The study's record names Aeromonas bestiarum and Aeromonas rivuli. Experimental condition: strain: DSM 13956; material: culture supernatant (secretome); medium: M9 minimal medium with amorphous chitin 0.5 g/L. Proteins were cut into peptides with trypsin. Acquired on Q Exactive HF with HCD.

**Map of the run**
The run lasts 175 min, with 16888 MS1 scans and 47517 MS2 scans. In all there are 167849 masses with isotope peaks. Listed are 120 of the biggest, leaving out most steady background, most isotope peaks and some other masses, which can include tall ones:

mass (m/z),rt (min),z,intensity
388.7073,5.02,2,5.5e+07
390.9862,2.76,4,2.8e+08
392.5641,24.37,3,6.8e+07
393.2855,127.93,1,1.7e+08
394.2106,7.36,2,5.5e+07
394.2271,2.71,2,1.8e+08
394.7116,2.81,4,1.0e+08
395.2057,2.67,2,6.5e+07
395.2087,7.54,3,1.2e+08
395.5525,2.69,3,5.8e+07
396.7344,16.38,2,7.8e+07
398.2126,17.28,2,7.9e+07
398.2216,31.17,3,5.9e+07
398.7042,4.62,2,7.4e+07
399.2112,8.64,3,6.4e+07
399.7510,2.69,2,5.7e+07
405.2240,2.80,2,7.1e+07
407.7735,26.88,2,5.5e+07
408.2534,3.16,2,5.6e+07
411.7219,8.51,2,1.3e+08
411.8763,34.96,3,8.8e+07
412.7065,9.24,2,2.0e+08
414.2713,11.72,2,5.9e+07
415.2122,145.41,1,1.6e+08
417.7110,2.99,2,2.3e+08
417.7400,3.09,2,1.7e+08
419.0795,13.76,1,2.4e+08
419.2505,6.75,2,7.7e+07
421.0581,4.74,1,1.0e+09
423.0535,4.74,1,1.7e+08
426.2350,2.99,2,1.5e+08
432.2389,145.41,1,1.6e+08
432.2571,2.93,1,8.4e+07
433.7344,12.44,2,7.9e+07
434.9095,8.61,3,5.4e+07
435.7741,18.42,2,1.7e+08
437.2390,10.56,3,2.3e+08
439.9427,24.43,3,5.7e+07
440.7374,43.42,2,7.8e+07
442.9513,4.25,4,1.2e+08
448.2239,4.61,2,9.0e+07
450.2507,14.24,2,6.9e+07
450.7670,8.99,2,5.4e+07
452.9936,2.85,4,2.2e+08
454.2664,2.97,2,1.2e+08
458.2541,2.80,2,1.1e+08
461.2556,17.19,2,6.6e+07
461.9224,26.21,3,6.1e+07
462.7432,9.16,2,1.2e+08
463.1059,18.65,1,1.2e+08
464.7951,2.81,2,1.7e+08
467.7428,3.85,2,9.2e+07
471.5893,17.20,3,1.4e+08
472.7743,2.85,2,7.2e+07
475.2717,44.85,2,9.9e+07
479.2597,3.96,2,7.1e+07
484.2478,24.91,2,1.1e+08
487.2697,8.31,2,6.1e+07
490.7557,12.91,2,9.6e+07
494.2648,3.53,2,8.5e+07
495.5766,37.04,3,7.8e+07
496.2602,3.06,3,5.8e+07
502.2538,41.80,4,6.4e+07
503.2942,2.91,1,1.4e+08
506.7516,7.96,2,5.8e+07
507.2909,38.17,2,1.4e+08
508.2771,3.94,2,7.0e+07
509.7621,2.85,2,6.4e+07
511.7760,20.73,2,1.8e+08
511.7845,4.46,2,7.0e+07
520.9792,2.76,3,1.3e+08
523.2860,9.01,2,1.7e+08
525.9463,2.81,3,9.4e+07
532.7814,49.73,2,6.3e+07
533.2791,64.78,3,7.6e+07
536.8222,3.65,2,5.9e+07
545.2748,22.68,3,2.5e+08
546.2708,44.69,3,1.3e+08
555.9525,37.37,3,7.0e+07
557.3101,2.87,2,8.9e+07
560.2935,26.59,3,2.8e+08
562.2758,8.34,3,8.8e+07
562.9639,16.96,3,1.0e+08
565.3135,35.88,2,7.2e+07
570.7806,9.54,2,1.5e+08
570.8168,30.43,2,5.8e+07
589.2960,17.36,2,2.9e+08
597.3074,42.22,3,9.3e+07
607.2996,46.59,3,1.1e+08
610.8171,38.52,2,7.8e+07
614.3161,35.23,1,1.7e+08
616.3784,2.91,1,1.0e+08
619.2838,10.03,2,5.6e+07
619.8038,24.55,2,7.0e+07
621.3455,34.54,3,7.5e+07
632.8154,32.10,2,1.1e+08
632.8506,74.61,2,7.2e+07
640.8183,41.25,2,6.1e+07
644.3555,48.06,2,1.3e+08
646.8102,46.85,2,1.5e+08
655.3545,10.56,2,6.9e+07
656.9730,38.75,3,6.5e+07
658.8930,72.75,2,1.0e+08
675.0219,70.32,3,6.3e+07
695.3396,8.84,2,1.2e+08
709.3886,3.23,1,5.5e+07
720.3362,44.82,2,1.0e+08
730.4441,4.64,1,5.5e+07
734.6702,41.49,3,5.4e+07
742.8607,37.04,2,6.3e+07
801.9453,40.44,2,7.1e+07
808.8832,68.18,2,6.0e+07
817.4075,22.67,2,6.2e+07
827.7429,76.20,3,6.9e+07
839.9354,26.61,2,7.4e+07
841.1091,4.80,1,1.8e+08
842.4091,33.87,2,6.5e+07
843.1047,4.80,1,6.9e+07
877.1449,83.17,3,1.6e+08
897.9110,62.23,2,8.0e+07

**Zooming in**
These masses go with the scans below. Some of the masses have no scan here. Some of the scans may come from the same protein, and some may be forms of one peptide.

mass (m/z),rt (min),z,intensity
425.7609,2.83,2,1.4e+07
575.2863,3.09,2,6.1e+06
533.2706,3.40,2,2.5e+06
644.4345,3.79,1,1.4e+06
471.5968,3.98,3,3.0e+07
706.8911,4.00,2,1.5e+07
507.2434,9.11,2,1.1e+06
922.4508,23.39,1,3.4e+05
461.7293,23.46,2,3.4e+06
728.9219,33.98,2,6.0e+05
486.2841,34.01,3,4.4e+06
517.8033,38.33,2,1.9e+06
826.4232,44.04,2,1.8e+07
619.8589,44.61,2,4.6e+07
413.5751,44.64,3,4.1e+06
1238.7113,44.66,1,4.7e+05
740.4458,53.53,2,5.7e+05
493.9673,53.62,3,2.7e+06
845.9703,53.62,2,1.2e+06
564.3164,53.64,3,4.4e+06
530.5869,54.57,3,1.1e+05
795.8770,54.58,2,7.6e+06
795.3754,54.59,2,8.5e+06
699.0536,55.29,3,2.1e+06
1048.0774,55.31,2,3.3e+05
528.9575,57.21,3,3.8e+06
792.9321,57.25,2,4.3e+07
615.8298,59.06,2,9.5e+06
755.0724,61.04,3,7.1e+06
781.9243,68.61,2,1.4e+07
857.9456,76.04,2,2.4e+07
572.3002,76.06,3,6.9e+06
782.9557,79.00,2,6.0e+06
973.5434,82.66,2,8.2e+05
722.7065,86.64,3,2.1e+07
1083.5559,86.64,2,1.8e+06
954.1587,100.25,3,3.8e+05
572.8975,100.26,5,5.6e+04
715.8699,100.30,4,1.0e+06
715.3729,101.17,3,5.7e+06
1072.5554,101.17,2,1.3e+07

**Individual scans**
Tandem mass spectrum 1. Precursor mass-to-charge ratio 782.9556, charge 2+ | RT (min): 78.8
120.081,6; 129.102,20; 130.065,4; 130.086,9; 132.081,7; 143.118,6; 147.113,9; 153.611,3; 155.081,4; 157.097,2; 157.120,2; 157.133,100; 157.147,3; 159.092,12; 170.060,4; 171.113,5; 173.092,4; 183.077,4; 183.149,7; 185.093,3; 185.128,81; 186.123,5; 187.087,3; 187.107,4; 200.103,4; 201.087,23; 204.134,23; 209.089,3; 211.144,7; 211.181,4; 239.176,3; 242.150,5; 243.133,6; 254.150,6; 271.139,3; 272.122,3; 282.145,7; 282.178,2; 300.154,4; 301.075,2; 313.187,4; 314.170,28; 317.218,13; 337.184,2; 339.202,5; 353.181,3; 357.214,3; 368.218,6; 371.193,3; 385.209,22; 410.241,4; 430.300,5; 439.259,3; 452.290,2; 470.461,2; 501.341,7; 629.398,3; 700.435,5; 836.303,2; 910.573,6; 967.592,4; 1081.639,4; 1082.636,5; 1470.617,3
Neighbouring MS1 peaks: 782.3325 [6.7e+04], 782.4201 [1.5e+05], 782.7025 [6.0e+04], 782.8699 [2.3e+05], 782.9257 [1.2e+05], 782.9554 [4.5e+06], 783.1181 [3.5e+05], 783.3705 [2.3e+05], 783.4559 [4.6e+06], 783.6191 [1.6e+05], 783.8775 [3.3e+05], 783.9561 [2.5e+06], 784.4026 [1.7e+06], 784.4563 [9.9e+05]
Fragment matches: 129.102 = y1-H2O, 130.086 = y1-NH3, 143.118 = int(AV-CO), 147.113 = y1, 155.081 = int(GP), 157.133 = a2, 171.113 = int(AV), 173.092 = int(EA-CO), 183.077 = int(EA-H2O), 183.149 = int(PI-CO), 185.128 = b2, 186.123 = y2-H2O, 187.107 = y2-NH3, 200.103 = int(AQ), 201.087 = int(EA), 204.134 = y2, 211.144 = int(PI), 243.133 = int(IE), 271.139 = int(VNG), 282.145 = int(EAV-H2O), 282.178 = int(PIA), 300.154 = int(EAV), 313.187 = int(IAQ), 314.170 = b3, 317.218 = y3, 339.202 = int(GPIA), 357.214 = a4, 385.209 = b4, 410.241 = int(PIAQ), 430.300 = y4, 501.341 = y5, 629.398 = y6, 700.435 = y7, 910.573 = y9, 967.592 = y10, 1081.639 = y11
Call: AIEAVNGPIAQALLGK
Confidence in the match: 0.50
Close rivals: ALEAVNGPIAQALLGK (0.50)

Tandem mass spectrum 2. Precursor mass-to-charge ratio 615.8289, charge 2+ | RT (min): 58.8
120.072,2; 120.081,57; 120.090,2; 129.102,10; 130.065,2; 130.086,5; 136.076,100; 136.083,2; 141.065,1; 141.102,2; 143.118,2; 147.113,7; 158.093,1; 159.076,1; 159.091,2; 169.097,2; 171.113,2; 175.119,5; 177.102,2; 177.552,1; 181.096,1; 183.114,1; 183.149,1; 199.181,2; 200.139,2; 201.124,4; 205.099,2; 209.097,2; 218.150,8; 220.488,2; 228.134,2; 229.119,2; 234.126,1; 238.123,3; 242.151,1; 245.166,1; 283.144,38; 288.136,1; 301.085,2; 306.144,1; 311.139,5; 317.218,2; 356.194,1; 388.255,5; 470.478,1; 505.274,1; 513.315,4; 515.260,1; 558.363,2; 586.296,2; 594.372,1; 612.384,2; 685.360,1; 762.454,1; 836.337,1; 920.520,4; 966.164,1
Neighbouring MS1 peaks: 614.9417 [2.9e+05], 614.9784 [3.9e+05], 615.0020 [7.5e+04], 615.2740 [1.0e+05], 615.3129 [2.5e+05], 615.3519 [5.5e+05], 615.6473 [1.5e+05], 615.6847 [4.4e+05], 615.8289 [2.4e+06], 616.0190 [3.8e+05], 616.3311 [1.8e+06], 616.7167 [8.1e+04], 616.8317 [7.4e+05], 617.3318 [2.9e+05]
Fragment matches: 120.081 = immonium F, 129.102 = y1-H2O, 130.086 = y1-NH3, 136.076 = immonium Y, 141.065 = int(GT-H2O), 143.118 = int(GI-CO), 147.113 = y1, 159.076 = int(GT), 171.113 = int(GI), 177.102 = int(FG-CO), 200.139 = y2-H2O, 201.124 = y2-NH3, 205.099 = int(FG), 218.150 = y2, 242.151 = int(GIA), 283.144 = a2, 288.136 = int(FGT-H2O), 306.144 = int(FGT), 311.139 = b2, 317.218 = y3, 388.255 = y4, 558.363 = y6, 762.454 = y8, 920.520 = y10
Call: YFGTGFGIAVAK
Confidence in the match: 0.99

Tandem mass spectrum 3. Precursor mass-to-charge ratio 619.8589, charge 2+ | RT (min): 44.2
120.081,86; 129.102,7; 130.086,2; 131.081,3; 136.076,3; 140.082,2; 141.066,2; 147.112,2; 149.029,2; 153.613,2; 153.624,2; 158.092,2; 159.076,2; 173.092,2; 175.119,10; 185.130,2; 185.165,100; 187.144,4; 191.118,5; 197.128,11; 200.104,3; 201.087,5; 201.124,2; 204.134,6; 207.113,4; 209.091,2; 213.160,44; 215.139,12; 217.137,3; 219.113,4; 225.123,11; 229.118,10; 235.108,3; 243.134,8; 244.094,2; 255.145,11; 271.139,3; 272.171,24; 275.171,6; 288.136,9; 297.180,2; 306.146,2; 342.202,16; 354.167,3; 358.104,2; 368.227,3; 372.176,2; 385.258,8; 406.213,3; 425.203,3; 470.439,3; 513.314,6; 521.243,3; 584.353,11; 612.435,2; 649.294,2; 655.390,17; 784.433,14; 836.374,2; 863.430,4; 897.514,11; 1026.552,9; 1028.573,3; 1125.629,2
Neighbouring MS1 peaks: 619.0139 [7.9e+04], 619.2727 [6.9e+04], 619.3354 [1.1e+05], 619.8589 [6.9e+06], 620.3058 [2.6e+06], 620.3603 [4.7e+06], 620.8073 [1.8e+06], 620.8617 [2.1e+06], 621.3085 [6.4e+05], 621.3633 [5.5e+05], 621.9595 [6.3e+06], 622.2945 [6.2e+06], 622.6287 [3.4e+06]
Fragment matches: 158.092 = y1-NH3, 173.092 = int(EA-CO), 175.119 = y1, 185.165 = a2, 200.104 = int(AQ), 201.087 = int(EA), 201.124 = int(VE-CO), 213.160 = b2, 215.139 = int(EL-CO), 225.123 = int(EL-H2O), 229.118 = int(VE), 243.134 = int(EL), 255.145 = y2-NH3, 271.139 = int(AAQ), 272.171 = y2, 342.202 = b3, 354.167 = int(ELE-H2O), 368.227 = y3-NH3, 372.176 = int(ELE), 385.258 = y3, 513.314 = y4, 584.353 = y5, 655.390 = y6, 784.433 = y7, 897.514 = y8, 1026.552 = y9, 1125.629 = y10
Call: IVELEAAQLPR
Confidence in the match: 0.99

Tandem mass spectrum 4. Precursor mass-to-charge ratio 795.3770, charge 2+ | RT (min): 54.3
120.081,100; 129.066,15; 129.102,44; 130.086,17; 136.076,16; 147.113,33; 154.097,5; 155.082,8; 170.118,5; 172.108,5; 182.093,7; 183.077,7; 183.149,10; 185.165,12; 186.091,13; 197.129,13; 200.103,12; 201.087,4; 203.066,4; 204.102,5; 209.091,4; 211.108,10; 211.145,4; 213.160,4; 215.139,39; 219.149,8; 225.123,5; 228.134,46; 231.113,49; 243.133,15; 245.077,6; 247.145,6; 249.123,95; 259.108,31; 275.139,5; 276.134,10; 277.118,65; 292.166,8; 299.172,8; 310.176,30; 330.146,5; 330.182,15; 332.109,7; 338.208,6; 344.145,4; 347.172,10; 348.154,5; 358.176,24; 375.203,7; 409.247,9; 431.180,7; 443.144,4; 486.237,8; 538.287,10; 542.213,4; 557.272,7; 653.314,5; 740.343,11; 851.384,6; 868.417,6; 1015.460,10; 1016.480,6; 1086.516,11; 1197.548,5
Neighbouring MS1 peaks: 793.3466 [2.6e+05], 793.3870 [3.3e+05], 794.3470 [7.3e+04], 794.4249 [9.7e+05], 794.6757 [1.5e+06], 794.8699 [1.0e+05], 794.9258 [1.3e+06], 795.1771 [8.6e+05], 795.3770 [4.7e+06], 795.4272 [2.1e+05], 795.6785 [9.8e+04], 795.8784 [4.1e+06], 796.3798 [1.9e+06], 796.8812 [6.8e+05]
Fragment matches: 120.081 = immonium F, 129.102 = y1-H2O, 130.086 = y1-NH3, 136.076 = immonium Y, 147.113 = y1, 172.108 = int(QA-CO), 200.103 = int(QA), 203.066 = int(SD), 219.149 = int(FV-CO), 228.134 = int(VQ), 245.077 = int(DE), 247.145 = int(FV), 249.123 = a2, 259.108 = b2-H2O, 276.134 = int(FQ), 277.118 = b2, 292.166 = y2-H2O, 299.172 = int(VQA), 310.176 = y2, 332.109 = int(SDE), 344.145 = int(DEV), 347.172 = int(QAF), 358.176 = b3-H2O, 375.203 = int(FVQ), 409.247 = y3, 431.180 = int(SDEV), 486.237 = b4-H2O, 538.287 = y4, 557.272 = b5-H2O, 653.314 = y5, 740.343 = y6, 851.384 = y7-NH3, 868.417 = y7, 1015.460 = y8, 1086.516 = y9, 1197.548 = y10-NH3
Call: EFVQAFQSDEVYK
Confidence in the match: 0.99

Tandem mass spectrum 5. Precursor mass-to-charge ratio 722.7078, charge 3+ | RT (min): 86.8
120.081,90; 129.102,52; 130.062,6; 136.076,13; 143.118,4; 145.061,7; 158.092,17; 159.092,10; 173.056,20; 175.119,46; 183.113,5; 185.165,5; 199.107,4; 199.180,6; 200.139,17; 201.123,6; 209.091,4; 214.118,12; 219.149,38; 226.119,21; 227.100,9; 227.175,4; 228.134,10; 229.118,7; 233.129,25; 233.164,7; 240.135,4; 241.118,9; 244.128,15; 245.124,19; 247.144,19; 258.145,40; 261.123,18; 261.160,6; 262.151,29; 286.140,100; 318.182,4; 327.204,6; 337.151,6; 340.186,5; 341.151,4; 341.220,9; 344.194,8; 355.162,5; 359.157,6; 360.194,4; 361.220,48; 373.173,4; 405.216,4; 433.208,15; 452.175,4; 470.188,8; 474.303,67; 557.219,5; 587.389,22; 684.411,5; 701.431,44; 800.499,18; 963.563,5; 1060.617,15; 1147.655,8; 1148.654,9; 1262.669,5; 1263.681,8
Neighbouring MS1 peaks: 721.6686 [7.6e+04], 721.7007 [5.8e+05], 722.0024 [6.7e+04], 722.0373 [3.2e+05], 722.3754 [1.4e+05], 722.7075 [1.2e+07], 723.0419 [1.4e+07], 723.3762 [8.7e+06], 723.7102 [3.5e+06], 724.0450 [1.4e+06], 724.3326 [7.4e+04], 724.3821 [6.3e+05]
Fragment matches: 120.081 = immonium F, 136.076 = immonium Y, 145.061 = a2, 158.092 = y1-NH3, 173.056 = b2, 175.119 = y1, 199.180 = int(LI-CO), 200.139 = int(NL-CO), 201.123 = int(VE-CO), 214.118 = int(VN), 219.149 = int(FV-CO), 227.175 = int(LI), 228.134 = int(NL), 229.118 = int(VE), 233.129 = int(PY-CO), 233.164 = int(LF-CO), 244.128 = int(DK), 245.124 = y2-NH3, 247.144 = int(FV), 258.145 = a3, 261.123 = int(PY), 261.160 = int(LF), 262.151 = y2, 286.140 = b3, 318.182 = int(GLF), 327.204 = int(VNL), 341.220 = int(NLI), 344.194 = y3-NH3, 355.162 = int(EDK-H2O), 359.157 = int(DKD), 360.194 = int(PYV), 361.220 = y3, 373.173 = int(EDK), 405.216 = a4, 433.208 = b4, 474.303 = y4, 587.389 = y5, 701.431 = y6, 800.499 = y7, 963.563 = y8, 1060.617 = y9, 1147.655 = y10, 1148.654 = y10 13C, 1262.669 = y11
Call: DGLFVEDKDSPYVNLIVSR
Confidence in the match: 0.99

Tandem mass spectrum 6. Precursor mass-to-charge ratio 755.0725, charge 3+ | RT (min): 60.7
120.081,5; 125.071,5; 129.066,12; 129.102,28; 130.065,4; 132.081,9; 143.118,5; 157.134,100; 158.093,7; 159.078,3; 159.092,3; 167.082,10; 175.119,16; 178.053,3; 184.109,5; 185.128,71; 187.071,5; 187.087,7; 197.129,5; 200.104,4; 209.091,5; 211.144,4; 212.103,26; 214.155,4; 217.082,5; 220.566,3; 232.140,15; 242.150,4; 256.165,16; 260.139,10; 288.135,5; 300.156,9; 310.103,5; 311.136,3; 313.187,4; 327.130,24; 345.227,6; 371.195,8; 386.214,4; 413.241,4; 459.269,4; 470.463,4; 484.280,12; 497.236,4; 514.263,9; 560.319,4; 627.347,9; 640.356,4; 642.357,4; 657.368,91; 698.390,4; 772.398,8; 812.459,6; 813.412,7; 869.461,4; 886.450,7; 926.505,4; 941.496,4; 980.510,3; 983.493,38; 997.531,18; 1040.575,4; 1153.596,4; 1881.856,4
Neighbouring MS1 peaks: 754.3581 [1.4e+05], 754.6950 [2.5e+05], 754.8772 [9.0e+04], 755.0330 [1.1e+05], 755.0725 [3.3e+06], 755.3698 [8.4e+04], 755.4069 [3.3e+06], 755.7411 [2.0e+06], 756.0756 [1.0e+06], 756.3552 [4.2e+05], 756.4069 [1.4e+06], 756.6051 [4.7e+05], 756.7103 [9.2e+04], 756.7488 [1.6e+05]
Fragment matches: 129.066 = int(GA), 157.134 = a2, 158.093 = y1-NH3, 159.078 = int(AD-CO), 175.119 = y1, 184.109 = int(PN-CO), 185.128 = b2, 187.071 = int(AD), 197.129 = int(VP), 200.104 = int(AQ), 212.103 = int(PN), 214.155 = int(QI-CO), 232.140 = y2, 242.150 = int(QI), 256.165 = b3, 300.156 = int(LAD), 313.187 = int(AQI), 327.130 = int(PND), 345.227 = y3, 371.195 = b4, 413.241 = int(LADL), 459.269 = y4, 484.280 = b5, 560.319 = y5, 657.368 = y6, 772.398 = y7, 886.450 = y8, 980.510 = b10-NH3, 983.493 = y9, 997.531 = b10, 1153.596 = y11
Call: ALADLKEGAQIAVPNDPTNLGR
Confidence in the match: 0.99

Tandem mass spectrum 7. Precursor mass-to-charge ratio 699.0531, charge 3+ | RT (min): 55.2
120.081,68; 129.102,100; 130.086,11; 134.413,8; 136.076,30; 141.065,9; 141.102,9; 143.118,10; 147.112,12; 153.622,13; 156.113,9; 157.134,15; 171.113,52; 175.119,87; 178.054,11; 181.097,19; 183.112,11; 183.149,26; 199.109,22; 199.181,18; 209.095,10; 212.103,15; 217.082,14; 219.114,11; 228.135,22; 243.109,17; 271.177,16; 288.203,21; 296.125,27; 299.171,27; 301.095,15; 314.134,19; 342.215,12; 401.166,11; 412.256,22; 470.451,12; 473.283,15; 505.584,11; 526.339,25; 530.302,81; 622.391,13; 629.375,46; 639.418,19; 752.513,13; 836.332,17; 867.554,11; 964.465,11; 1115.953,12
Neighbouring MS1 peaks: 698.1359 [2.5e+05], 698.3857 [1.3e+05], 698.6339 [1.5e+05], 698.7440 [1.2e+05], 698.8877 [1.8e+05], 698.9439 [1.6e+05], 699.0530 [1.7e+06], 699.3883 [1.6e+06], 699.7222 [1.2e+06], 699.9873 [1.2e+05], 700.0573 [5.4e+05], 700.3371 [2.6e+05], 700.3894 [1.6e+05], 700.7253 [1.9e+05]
Fragment matches: 175.119 = y1, 228.135 = int(AVG), 243.109 = int(GNA), 271.177 = y2-NH3, 288.203 = y2, 296.125 = int(PTD-H2O), 299.171 = int(NAI), 314.134 = int(PTD), 342.215 = b3, 401.166 = int(PTDS), 412.256 = int(NAIL), 473.283 = y4, 526.339 = b5, 530.302 = y5, 622.391 = b6-NH3, 629.375 = y6, 639.418 = b6, 752.513 = b7
Call: KVNAILINPTDSEAVGNAIR
Confidence in the match: 0.90

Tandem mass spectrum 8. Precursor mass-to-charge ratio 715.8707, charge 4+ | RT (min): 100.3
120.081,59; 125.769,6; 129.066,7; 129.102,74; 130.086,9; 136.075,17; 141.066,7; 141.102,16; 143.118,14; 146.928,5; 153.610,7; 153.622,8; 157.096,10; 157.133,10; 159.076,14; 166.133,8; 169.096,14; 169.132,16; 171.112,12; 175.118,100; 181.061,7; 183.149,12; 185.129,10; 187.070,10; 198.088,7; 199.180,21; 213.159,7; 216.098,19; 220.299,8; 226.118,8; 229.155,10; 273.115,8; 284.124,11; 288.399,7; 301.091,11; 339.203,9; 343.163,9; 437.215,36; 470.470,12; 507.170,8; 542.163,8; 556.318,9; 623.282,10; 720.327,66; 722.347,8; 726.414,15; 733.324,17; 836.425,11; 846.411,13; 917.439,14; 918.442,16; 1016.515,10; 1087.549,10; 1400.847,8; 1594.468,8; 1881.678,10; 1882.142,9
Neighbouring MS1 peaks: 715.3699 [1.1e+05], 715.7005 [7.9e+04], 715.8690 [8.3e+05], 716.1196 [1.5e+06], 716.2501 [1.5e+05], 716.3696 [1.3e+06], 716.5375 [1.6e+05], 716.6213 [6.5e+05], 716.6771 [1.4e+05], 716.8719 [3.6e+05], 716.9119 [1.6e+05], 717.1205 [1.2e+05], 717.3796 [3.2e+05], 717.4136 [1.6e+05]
Fragment matches: 120.081 = immonium F, 175.118 = y1, 273.115 = y2-NH3, 284.124 = int(PAD), 437.215 = y3, 623.282 = y5, 720.327 = y6, 722.347 = y13-NH3++, 733.324 = b7, 846.411 = b8, 917.439 = b9, 918.442 = b9 13C, 1016.515 = b10, 1087.549 = b11
Call: DRGEGFALAVAANKLEVLASQPADFDR
Confidence in the match: 0.90

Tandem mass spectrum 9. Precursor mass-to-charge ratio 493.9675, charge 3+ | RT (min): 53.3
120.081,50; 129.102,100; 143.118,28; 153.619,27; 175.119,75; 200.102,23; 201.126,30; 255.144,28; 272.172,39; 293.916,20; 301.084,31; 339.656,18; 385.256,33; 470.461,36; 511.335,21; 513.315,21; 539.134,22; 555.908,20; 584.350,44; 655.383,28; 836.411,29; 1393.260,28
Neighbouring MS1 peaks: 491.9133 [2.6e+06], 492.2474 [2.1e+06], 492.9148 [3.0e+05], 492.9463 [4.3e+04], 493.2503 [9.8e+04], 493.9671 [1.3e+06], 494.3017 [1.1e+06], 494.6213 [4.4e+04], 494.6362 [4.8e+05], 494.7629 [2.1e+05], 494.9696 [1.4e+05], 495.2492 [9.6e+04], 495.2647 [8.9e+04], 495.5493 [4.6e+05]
Against scan 3, this peptide measures about 241.18 Da heavier. Shared peaks include that scan's y1, y2, y3, y4, y5 and y6.
Fragment matches: 175.119 = y1, 255.144 = y2-NH3, 272.172 = y2, 385.256 = y3, 513.315 = y4, 584.350 = y5, 655.383 = y6
Call: LKIVELEAAQLPR
Confidence in the match: 0.95

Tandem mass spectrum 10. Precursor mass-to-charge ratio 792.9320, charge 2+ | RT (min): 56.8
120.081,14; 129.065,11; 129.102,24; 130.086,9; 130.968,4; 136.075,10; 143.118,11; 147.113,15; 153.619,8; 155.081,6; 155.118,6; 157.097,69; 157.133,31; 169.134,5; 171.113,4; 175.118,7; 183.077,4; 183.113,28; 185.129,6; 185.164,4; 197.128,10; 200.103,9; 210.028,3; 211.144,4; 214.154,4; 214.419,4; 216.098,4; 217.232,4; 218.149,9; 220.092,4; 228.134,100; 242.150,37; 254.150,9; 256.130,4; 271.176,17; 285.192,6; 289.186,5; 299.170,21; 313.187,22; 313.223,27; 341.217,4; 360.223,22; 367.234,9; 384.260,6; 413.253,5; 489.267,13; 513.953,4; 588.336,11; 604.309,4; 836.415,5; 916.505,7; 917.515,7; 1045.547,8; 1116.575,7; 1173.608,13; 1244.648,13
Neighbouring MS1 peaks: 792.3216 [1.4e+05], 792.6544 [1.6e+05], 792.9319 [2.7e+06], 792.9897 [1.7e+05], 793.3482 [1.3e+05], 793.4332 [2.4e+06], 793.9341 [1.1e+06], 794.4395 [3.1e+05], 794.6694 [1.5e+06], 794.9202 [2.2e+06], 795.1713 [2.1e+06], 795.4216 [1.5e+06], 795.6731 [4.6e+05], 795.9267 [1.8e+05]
Fragment matches: 129.065 = int(GA), 129.102 = a2, 130.086 = y1-NH3, 147.113 = y1, 157.097 = b2, 157.133 = int(AI-CO), 185.129 = int(AI), 200.103 = int(AGA), 214.154 = int(QL-CO), 216.098 = int(SQ), 218.149 = y2, 228.134 = b3, 242.150 = int(QL), 271.176 = y3-H2O, 289.186 = y3, 313.187 = int(GAIA), 313.223 = a4, 341.217 = b4, 360.223 = y4, 489.267 = y5, 588.336 = y6, 916.505 = y9, 917.515 = y9 13C, 1045.547 = y10, 1116.575 = y11, 1173.608 = y12, 1244.648 = y13
Call: VGAIAGAESQLVEAAAK
Confidence in the match: 0.99

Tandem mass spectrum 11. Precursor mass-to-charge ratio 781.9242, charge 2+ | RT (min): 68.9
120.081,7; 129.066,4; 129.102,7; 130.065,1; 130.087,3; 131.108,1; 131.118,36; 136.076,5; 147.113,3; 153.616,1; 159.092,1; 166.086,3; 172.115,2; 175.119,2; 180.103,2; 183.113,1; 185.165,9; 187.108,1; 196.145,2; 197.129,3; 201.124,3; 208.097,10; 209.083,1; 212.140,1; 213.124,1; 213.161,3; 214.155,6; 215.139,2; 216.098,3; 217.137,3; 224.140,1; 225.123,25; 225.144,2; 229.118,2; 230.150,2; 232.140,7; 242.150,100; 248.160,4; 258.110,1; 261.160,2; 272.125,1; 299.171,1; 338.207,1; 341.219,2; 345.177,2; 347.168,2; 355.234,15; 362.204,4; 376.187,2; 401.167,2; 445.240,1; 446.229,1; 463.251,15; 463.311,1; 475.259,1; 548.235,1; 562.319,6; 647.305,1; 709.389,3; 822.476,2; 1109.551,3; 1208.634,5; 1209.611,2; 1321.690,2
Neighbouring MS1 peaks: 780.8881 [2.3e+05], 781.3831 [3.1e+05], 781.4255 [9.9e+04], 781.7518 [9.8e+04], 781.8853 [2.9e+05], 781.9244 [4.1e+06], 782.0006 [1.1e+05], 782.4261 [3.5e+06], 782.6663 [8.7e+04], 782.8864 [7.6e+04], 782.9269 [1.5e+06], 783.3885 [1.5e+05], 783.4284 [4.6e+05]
Fragment matches: 120.081 = immonium F, 129.102 = y1-H2O, 130.087 = y1-NH3, 147.113 = y1, 183.113 = int(VT-H2O), 185.165 = int(IV-CO), 201.124 = int(VT), 213.161 = int(IV), 214.155 = a2, 216.098 = int(TN), 224.140 = b2-H2O, 225.123 = b2-NH3, 229.118 = int(DL), 230.150 = y2-H2O, 242.150 = b2, 248.160 = y2, 261.160 = int(LF), 272.125 = int(VGD), 338.207 = b3-NH3, 341.219 = int(QIV), 345.177 = y3-NH3, 355.234 = b3, 362.204 = y3, 376.187 = int(DLF), 401.167 = int(GDDL), 445.240 = y4-H2O, 446.229 = y4-NH3, 463.251 = y4, 475.259 = int(DLFV), 562.319 = y5, 709.389 = y6, 822.476 = y7, 1109.551 = y10, 1321.690 = y12
Call: IQIVGDDLFVTNTK
Confidence in the match: 0.99

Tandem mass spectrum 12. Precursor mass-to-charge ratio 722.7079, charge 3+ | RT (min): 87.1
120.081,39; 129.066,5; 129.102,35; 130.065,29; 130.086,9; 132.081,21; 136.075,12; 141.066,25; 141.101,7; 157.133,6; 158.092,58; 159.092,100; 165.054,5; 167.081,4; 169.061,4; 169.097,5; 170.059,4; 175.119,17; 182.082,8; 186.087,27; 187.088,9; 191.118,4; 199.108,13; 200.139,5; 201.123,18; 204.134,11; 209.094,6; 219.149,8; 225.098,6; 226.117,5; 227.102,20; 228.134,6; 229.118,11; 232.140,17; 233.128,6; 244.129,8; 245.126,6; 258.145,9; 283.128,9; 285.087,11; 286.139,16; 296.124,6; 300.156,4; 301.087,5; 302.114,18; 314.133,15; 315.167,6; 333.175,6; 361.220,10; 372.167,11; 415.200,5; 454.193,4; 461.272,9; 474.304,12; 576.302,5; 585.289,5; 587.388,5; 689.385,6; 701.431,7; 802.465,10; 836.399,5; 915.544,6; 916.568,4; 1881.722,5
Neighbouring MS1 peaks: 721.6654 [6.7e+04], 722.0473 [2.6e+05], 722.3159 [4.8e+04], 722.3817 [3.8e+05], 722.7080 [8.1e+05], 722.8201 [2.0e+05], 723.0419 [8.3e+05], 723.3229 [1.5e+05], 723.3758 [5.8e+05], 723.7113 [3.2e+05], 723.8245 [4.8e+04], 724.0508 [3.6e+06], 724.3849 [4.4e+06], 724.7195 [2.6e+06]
The same precursor as scan 5 and at about the same time. The peaks in common include scan 5's b3, y1, y3, y4, y5 and y6.
Fragment matches: 120.081 = immonium F, 136.075 = immonium Y, 158.092 = y1-NH3, 175.119 = y1, 245.126 = y2-NH3, 258.145 = a3, 286.139 = b3, 361.220 = y3, 415.200 = b4-H2O, 474.304 = y4, 587.388 = y5, 701.431 = y6
Call: DGLFVEDKDSPYVNLIVSR
Confidence in the match: 0.90

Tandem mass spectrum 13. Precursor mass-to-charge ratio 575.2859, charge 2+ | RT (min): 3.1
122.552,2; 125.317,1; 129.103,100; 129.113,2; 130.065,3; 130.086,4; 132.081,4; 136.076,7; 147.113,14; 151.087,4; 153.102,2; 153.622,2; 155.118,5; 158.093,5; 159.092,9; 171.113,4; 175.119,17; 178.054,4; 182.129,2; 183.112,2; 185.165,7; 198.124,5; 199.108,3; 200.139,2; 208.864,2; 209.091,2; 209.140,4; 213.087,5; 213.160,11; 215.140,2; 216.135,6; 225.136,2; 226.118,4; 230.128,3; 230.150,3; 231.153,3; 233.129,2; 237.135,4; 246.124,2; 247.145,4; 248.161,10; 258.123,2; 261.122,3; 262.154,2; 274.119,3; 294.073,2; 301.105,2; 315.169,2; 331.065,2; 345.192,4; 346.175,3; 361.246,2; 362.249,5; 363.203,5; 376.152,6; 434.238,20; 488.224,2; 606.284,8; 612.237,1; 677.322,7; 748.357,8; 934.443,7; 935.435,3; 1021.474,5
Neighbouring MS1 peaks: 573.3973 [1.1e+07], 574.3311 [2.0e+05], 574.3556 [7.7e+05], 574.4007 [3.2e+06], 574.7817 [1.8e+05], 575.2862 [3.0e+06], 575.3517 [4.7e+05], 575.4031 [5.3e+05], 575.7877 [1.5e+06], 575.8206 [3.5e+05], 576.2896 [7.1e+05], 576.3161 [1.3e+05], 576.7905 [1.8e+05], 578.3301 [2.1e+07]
Fragment matches: 129.113 = immonium R, 158.093 = y1-NH3, 159.092 = immonium W, 175.119 = y1, 198.124 = b2-H2O, 199.108 = b2-NH3, 216.135 = b2, 262.154 = y2, 345.192 = y3-H2O, 346.175 = y3-NH3, 363.203 = y3, 434.238 = y4, 488.224 = b10++, 606.284 = y6, 677.322 = y7, 748.357 = y8, 934.443 = y9, 1021.474 = y10
Call: KSWAAGDATSR
Confidence in the match: 0.99

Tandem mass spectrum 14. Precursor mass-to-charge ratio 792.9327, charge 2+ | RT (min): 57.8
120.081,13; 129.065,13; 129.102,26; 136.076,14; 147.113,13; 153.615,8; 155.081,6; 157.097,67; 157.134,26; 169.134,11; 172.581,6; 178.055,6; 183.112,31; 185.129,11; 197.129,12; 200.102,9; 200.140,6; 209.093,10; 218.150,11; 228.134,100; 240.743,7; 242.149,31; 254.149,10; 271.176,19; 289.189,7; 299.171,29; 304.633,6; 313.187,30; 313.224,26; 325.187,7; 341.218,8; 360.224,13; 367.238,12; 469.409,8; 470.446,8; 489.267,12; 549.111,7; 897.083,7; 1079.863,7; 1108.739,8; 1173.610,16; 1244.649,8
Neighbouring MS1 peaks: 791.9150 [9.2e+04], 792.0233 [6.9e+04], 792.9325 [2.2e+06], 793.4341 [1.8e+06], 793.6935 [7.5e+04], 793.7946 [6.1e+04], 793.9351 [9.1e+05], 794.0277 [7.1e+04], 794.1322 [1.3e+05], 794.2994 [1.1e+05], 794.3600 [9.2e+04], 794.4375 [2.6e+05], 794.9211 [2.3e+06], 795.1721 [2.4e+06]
Same precursor as scan 10. The peaks in common include scan 10's b4, y1, y2, y3, y4, y5, y12 and y13.
Fragment matches: 129.065 = int(GA), 129.102 = a2, 147.113 = y1, 157.097 = b2, 157.134 = int(AI-CO), 185.129 = int(AI), 200.102 = int(AGA), 200.140 = a3, 218.150 = y2, 228.134 = b3, 242.149 = int(QL), 271.176 = y3-H2O, 289.189 = y3, 313.187 = int(GAIA), 313.224 = a4, 341.218 = b4, 360.224 = y4, 489.267 = y5, 1173.610 = y12, 1244.649 = y13
Call: VGAIAGAESQLVEAAAK
Confidence in the match: 0.99

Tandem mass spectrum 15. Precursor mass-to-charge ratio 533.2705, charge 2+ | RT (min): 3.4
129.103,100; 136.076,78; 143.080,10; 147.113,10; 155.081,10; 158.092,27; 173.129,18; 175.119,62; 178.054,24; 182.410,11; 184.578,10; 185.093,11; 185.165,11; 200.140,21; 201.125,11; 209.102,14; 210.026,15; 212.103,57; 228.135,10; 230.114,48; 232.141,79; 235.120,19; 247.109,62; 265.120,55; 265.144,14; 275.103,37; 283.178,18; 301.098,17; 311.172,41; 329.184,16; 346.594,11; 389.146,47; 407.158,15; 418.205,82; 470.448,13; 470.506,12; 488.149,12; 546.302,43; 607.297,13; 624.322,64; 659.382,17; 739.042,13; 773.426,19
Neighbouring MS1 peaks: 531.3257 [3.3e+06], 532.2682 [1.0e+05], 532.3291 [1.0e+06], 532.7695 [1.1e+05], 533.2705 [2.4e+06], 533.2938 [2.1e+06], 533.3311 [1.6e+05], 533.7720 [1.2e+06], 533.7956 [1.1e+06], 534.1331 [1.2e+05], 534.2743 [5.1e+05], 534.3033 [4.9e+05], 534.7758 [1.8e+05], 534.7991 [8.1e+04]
Fragment matches: 136.076 = immonium Y, 158.092 = y1-NH3, 175.119 = y1, 200.140 = int(NL-CO), 228.135 = int(NL), 232.141 = y2, 265.120 = a2, 265.144 = y5-NH3++, 275.103 = b2-H2O, 389.146 = b3-H2O, 407.158 = b3, 418.205 = y4, 546.302 = y5, 659.382 = y6, 773.426 = y7
Call: EYNLKGEGR
Confidence in the match: 0.99

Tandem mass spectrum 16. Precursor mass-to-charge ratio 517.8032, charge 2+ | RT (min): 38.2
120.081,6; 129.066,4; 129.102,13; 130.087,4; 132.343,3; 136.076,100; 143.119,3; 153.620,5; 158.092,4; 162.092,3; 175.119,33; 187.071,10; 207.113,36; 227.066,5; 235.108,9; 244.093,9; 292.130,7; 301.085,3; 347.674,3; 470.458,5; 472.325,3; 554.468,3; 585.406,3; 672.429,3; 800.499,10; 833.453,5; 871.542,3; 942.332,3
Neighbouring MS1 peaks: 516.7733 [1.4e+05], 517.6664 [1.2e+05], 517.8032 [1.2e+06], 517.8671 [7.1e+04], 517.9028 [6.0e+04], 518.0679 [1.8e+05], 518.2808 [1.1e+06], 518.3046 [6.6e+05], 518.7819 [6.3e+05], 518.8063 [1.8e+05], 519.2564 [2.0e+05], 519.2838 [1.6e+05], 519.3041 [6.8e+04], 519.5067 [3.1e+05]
Fragment matches: 129.066 = int(AG), 136.076 = immonium Y, 158.092 = y1-NH3, 175.119 = y1, 207.113 = a2, 235.108 = b2, 292.130 = b3, 472.325 = y4, 585.406 = y5, 800.499 = y8, 871.542 = y9
Call: YAGASILLAR
Confidence in the match: 0.99

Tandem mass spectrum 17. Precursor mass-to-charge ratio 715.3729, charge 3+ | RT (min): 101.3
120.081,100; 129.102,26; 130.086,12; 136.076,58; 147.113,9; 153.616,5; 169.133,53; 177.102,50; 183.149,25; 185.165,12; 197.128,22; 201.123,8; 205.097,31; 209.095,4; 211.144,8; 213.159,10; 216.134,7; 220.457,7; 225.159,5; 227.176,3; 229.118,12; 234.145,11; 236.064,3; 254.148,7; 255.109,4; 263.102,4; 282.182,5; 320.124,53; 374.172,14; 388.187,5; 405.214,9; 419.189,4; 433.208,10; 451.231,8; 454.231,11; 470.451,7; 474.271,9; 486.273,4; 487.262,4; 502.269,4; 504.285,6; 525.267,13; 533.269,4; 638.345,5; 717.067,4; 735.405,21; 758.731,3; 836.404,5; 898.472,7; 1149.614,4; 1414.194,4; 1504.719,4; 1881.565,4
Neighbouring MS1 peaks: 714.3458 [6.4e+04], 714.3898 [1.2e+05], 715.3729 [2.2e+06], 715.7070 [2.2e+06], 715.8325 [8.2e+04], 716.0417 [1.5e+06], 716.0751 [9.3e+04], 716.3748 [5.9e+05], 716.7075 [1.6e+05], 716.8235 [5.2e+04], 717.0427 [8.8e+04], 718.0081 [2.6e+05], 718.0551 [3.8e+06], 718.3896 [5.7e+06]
Fragment matches: 120.081 = immonium F, 129.102 = y1-H2O, 130.086 = y1-NH3, 136.076 = immonium Y, 147.113 = y1, 169.133 = int(VP-CO), 177.102 = a2, 183.149 = int(PI-CO), 185.165 = int(LV-CO), 197.128 = int(VP), 201.123 = int(DL-CO), 205.097 = b2, 211.144 = int(PI), 213.159 = int(LV), 216.134 = y2-H2O, 229.118 = int(DL), 234.145 = y2, 254.148 = int(PVG), 263.102 = int(FD), 282.182 = int(PIA), 320.124 = b3, 405.214 = a4, 433.208 = b4, 454.231 = y4, 502.269 = int(PIAGY), 525.267 = y5, 638.345 = y6, 735.405 = y7, 898.472 = y8
Call: GFDLVPVGNTFVYPIAGYSK
Confidence in the match: 0.99

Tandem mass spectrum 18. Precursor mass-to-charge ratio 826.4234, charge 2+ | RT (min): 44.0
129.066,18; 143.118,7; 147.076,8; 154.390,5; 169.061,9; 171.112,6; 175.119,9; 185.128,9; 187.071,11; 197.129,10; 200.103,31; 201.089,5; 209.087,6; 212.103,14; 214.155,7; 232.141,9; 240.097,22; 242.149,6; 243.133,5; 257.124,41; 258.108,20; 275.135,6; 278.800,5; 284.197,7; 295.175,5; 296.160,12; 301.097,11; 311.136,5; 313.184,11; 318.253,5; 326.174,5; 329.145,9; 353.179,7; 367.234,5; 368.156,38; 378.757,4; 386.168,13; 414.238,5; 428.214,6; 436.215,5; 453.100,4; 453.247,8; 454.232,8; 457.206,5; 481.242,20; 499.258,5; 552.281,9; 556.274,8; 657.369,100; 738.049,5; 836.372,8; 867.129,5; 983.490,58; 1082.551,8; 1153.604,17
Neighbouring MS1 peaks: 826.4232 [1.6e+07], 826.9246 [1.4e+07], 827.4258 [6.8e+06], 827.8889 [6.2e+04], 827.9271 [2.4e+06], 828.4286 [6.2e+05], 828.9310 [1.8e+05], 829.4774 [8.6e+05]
Relative to scan 6, this peptide measures about 611.36 Da lighter. The peaks in common include scan 6's y1, y2, y6, y9 and y11. Shifted by that mass: scan 6's b10 to 386.168 (b4 here).
Fragment matches: 129.066 = int(GA), 143.118 = int(AV-CO), 169.061 = b2-H2O, 171.112 = int(AV), 175.119 = y1, 185.128 = int(IA), 187.071 = b2, 197.129 = int(VP), 200.103 = int(AQ), 212.103 = int(PN), 214.155 = int(QI-CO), 232.141 = y2, 240.097 = b3-H2O, 242.149 = int(QI), 257.124 = int(GAQ), 258.108 = b3, 284.197 = int(IAV), 368.156 = b4-H2O, 386.168 = b4, 481.242 = b5-H2O, 552.281 = b6-H2O, 657.369 = y6, 983.490 = y9, 1082.551 = y10, 1153.604 = y11
Call: EGAQIAVPNDPTNLGR
Confidence in the match: 0.99

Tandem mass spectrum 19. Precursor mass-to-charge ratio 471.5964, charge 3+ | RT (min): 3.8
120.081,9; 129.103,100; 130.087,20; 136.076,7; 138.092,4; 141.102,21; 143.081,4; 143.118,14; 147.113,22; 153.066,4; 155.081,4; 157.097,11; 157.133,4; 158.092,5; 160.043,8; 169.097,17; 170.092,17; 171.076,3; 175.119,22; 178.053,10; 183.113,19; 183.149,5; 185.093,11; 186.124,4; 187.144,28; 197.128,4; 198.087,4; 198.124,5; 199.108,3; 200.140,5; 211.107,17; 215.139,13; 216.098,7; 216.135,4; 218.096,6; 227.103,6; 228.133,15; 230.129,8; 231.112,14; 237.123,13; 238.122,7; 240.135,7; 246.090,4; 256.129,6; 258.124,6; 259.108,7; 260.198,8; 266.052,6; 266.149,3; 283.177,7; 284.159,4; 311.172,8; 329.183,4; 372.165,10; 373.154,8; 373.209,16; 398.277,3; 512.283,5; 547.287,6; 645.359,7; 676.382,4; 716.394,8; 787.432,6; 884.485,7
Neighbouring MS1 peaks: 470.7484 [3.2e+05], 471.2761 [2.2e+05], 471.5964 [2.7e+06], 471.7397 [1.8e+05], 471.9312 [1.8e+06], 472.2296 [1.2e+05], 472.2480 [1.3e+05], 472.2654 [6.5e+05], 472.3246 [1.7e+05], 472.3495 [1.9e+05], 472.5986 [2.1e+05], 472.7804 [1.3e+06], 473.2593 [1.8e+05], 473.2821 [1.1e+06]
Fragment matches: 129.103 = y1-H2O, 130.087 = y1-NH3, 147.113 = y1, 198.087 = int(AGS-H2O), 200.140 = a2, 211.107 = b2-NH3, 216.098 = int(AGS), 228.133 = b2, 240.135 = int(PAA), 256.129 = int(SPA), 311.172 = b3-H2O, 329.183 = b3, 373.209 = y3, 512.283 = b11-NH3++, 645.359 = y6, 716.394 = y7, 787.432 = y8, 884.485 = y9
Call: LNTLSPAAGSKPEK
Confidence in the match: 0.99

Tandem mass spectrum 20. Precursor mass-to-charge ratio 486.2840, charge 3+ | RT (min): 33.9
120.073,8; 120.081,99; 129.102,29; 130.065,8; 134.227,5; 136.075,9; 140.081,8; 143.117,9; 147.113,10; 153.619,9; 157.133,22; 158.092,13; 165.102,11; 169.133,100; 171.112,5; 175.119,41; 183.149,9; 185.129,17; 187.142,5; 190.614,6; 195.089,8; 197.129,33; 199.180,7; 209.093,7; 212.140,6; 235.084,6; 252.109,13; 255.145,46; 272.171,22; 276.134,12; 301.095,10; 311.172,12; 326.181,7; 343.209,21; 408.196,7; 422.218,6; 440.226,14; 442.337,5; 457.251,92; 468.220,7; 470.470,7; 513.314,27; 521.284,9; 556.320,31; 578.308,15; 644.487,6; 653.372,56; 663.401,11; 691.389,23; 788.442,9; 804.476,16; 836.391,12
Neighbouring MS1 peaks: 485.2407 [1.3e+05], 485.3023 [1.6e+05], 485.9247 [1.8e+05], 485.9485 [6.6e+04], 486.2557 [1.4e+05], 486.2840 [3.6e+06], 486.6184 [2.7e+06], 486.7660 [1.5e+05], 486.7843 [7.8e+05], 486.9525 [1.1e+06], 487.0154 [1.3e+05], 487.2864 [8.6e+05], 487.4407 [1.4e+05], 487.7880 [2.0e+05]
Fragment matches: 143.117 = a2, 158.092 = y1-NH3, 169.133 = int(PV-CO), 171.112 = b2, 175.119 = y1, 195.089 = int(HG), 197.129 = int(PV), 252.109 = int(NH), 255.145 = y2-NH3, 272.171 = y2, 311.172 = int(PVN), 326.181 = y3-NH3, 343.209 = y3, 408.196 = int(GVNH), 422.218 = int(NHGL), 440.226 = y4-NH3, 457.251 = y4, 521.284 = b5, 556.320 = y5, 578.308 = b6, 653.372 = y6, 691.389 = b7, 804.476 = b8
Call: LGVNHGLLPVNAPR
Confidence in the match: 0.99

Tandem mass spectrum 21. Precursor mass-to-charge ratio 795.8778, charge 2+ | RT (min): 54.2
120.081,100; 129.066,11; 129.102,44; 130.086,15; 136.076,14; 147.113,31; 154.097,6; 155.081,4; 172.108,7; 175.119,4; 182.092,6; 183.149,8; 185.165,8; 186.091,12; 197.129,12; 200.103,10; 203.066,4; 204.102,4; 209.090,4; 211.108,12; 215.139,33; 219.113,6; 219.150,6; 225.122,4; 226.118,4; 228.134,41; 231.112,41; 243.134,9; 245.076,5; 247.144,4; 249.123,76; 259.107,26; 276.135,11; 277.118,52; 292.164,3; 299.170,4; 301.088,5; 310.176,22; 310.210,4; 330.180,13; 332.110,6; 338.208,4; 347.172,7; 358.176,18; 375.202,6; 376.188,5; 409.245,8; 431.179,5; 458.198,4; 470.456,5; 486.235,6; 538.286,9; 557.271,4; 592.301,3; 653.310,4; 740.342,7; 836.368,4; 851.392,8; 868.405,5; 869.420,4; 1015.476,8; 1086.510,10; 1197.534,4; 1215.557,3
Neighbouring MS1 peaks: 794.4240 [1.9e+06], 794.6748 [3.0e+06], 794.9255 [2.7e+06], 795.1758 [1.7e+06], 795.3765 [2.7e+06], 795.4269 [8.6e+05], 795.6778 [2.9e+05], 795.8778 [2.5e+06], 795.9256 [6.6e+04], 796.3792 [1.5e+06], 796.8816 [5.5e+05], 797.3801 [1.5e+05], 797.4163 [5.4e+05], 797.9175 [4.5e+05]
Fragment matches: 120.081 = immonium F, 129.102 = y1-H2O, 130.086 = y1-NH3, 136.076 = immonium Y, 147.113 = y1, 172.108 = int(QA-CO), 200.103 = int(QA), 203.066 = int(SD), 219.113 = int(AF), 219.150 = int(FV-CO), 228.134 = int(VQ), 245.076 = int(DE), 247.144 = int(FV), 249.123 = a2, 259.107 = b2-H2O, 276.135 = int(FQ), 277.118 = b2, 292.164 = y2-H2O, 299.170 = int(VQA), 310.176 = y2, 332.110 = int(SDE), 347.172 = int(QAF), 358.176 = b3-H2O, 375.202 = int(FVQ), 376.188 = b3, 409.245 = y3, 431.179 = int(SDEV), 486.235 = b4-H2O, 538.286 = y4, 557.271 = b5-H2O, 653.310 = y5, 740.342 = y6, 868.405 = y7, 1015.476 = y8, 1086.510 = y9, 1197.534 = y10-NH3
Call: EFVQAFQSDEVYK as its M+1 isotope
Confidence in the match: 0.99

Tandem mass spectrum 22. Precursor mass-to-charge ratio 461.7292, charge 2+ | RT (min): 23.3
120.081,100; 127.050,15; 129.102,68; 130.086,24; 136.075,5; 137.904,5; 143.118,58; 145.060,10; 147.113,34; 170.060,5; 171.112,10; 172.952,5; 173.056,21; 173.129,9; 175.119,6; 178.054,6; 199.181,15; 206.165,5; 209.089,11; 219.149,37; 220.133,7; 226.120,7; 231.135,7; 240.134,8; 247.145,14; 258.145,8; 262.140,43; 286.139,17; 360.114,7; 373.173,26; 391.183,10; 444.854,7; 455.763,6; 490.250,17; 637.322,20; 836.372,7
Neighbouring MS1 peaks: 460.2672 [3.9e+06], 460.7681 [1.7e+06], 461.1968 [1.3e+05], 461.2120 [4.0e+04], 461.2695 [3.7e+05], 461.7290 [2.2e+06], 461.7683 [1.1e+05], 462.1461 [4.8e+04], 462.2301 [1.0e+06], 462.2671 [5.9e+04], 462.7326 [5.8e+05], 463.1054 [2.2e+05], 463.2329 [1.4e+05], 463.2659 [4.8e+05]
Fragment matches: 120.081 = immonium F, 129.102 = y1-H2O, 130.086 = y1-NH3, 143.118 = int(GL-CO), 145.060 = a2, 147.113 = y1, 171.112 = int(GL), 173.056 = b2, 219.149 = int(FV-CO), 247.145 = int(FV), 258.145 = a3, 262.140 = y2, 286.139 = b3, 373.173 = y3-H2O, 391.183 = y3, 490.250 = y4, 637.322 = y5
Call: DGLFVEDK
Confidence in the match: 0.99

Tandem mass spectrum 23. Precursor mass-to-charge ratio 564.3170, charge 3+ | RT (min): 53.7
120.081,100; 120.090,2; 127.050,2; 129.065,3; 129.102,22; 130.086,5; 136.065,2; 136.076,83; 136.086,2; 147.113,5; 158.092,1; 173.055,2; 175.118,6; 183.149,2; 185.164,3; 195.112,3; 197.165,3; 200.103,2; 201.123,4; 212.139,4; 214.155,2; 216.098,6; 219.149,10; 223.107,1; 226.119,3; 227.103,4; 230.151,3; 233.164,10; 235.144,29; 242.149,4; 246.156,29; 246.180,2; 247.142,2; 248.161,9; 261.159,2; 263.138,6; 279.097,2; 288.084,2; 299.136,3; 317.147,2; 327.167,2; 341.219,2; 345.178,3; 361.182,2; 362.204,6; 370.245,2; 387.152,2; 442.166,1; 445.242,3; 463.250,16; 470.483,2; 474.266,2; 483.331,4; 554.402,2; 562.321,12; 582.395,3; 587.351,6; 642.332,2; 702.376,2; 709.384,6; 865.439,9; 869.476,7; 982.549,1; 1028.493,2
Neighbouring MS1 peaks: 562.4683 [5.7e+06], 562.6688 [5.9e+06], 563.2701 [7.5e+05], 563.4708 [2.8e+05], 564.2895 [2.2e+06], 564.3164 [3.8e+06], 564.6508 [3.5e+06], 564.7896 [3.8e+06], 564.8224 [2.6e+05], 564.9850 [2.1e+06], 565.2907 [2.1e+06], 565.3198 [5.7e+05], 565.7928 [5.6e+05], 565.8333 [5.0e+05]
Compared with scan 11, this peptide measures about 128.10 Da heavier. Shared peaks include that scan's y1, y2, y3, y4, y5 and y6. Shifted by that mass: that scan's b2 to 370.245 (b3 here), b3 to 483.331 (b4 here).
Fragment matches: 120.081 = immonium F, 129.102 = y1-H2O, 130.086 = y1-NH3, 147.113 = y1, 173.055 = int(GD), 201.123 = int(VT), 214.155 = int(IQ-CO), 216.098 = int(TN), 230.151 = y2-H2O, 233.164 = b4-H2O++, 242.149 = int(IQ), 248.161 = y2, 261.159 = int(LF), 288.084 = int(GDD), 299.136 = int(TNT-H2O), 317.147 = int(TNT), 341.219 = int(QIV), 345.178 = y3-NH3, 362.204 = y3, 370.245 = b3, 387.152 = int(VGDD), 445.242 = y4-H2O, 463.250 = y4, 483.331 = b4, 554.402 = a5, 562.321 = y5, 582.395 = b5, 709.384 = y6, 869.476 = b8, 982.549 = b9
Call: KIQIVGDDLFVTNTK
Confidence in the match: 0.99
Likely interfering peptide: VYYDLLDAR, charge 2, m/z 564.29; its peaks: 175.118 = y1, 246.156 = y2, 263.138 = b2, 361.182 = y3, 474.266 = y4, 587.351 = y5, 702.376 = y6, 865.439 = y7

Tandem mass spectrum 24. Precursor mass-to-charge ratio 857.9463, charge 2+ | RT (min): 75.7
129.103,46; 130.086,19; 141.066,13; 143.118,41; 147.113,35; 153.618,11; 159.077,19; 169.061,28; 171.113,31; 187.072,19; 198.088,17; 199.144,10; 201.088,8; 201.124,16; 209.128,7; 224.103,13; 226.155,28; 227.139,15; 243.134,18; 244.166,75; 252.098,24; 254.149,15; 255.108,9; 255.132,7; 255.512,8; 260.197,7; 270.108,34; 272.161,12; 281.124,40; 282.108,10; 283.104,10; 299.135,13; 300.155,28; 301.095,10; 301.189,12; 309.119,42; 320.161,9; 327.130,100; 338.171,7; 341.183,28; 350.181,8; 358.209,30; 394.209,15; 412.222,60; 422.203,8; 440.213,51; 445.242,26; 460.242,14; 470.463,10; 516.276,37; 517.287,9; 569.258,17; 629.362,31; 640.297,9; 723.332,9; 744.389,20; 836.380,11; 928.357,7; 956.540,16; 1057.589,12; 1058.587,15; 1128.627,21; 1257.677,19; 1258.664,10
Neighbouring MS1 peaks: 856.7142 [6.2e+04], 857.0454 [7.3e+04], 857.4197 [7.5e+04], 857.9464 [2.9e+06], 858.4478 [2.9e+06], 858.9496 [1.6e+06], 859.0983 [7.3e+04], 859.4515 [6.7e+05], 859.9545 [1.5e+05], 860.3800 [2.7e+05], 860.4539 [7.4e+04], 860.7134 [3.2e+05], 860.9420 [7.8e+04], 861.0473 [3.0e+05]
Fragment matches: 129.103 = y1-H2O, 130.086 = y1-NH3, 143.118 = int(GL-CO), 147.113 = y1, 159.077 = a2, 169.061 = b2-H2O, 171.113 = int(GL), 187.072 = b2, 201.088 = int(EA), 201.124 = int(TV), 226.155 = y2-H2O, 227.139 = y2-NH3, 243.134 = int(LE), 244.166 = y2, 254.149 = int(TGL-H2O), 270.108 = b3-H2O, 272.161 = int(TGL), 281.124 = int(SNP-H2O), 299.135 = int(SNP), 300.155 = int(GLE), 327.130 = b4-H2O, 341.183 = y3-NH3, 358.209 = y3, 440.213 = b5-H2O, 445.242 = y4, 516.276 = y5, 569.258 = b6-H2O, 629.362 = y6, 640.297 = b7-H2O, 744.389 = y7, 956.540 = y9, 1057.589 = y10, 1058.587 = y10 13C, 1128.627 = y11, 1257.677 = y12
Call: EGTGLEATVLDIASNPK
Confidence in the match: 0.99

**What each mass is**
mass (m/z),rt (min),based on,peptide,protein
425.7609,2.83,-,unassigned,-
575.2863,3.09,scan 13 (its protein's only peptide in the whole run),KSWAAGDATSR,2-methylcitrate dehydratase (A0ABT7PY73) (rests on one peptide)
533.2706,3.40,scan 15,EYNLKGEGR,eno
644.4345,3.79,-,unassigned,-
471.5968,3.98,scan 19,LNTLSPAAGSKPEK,rplO
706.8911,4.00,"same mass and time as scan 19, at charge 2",LNTLSPAAGSKPEK,rplO
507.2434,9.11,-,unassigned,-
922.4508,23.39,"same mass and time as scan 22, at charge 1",DGLFVEDK,metQ
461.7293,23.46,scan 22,DGLFVEDK,metQ
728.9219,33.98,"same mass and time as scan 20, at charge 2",LGVNHGLLPVNAPR,Catalase (A0AAW7IJB3)
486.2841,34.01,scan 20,LGVNHGLLPVNAPR,Catalase (A0AAW7IJB3)
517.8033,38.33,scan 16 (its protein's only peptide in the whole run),YAGASILLAR,leuD (rests on one peptide)
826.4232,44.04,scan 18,EGAQIAVPNDPTNLGR,metQ
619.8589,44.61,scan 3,IVELEAAQLPR,metQ
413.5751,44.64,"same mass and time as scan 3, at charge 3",IVELEAAQLPR,metQ
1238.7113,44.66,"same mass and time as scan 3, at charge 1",IVELEAAQLPR,metQ
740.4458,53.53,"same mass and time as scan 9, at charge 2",LKIVELEAAQLPR,metQ
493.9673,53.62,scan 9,LKIVELEAAQLPR,metQ
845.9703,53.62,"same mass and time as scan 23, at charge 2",KIQIVGDDLFVTNTK,eno
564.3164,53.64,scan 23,KIQIVGDDLFVTNTK,eno
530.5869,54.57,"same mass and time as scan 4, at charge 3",EFVQAFQSDEVYK,metQ
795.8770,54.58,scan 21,EFVQAFQSDEVYK as its M+1 isotope,metQ
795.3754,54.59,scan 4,EFVQAFQSDEVYK,metQ
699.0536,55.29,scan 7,KVNAILINPTDSEAVGNAIR,rbsB
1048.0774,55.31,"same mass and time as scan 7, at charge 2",KVNAILINPTDSEAVGNAIR,rbsB
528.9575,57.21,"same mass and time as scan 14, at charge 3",VGAIAGAESQLVEAAAK,metQ
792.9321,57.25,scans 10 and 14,VGAIAGAESQLVEAAAK,metQ
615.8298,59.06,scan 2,YFGTGFGIAVAK,Transporter substrate-binding domain-containing protein (A0ABT7Q225)
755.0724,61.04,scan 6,ALADLKEGAQIAVPNDPTNLGR,metQ
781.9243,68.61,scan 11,IQIVGDDLFVTNTK,eno
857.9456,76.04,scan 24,EGTGLEATVLDIASNPK,metQ
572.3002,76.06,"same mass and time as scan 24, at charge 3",EGTGLEATVLDIASNPK,metQ
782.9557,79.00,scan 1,AIEAVNGPIAQALLGK (I or L uncertain),eno
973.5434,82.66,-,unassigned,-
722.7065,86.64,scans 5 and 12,DGLFVEDKDSPYVNLIVSR,metQ
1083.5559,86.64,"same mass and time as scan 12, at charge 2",DGLFVEDKDSPYVNLIVSR,metQ
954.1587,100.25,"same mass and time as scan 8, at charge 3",DRGEGFALAVAANKLEVLASQPADFDR,rbsB
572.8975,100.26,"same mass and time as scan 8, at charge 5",DRGEGFALAVAANKLEVLASQPADFDR,rbsB
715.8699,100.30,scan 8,DRGEGFALAVAANKLEVLASQPADFDR,rbsB
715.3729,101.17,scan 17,GFDLVPVGNTFVYPIAGYSK,metQ
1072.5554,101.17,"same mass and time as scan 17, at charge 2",GFDLVPVGNTFVYPIAGYSK,metQ

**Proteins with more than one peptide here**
- Scans 1, 11, 15 and 23: 4 peptides of Enolase (eno, A0AAP4JGM4, Aeromonas bestiarum). These scans cover residues 67-82, 259-267 and 312-326 of its 433 residues.
- Scans 3, 4, 5, 6, 9, 10, 12, 14, 17, 18, 21, 22 and 24: 10 peptides of Lipoprotein (metQ, A0ABT7Q4K1, Aeromonas bestiarum). These scans cover residues 32-48, 97-116, 120-141, 156-172, 174-186, 211-229 and 240-252 of its 266 residues.
- Scans 7 and 8: 2 peptides of Ribose ABC transporter substrate-binding protein RbsB (rbsB, A0ABT7PY31, Aeromonas bestiarum). These scans cover residues 79-98 and 162-188 of its 291 residues.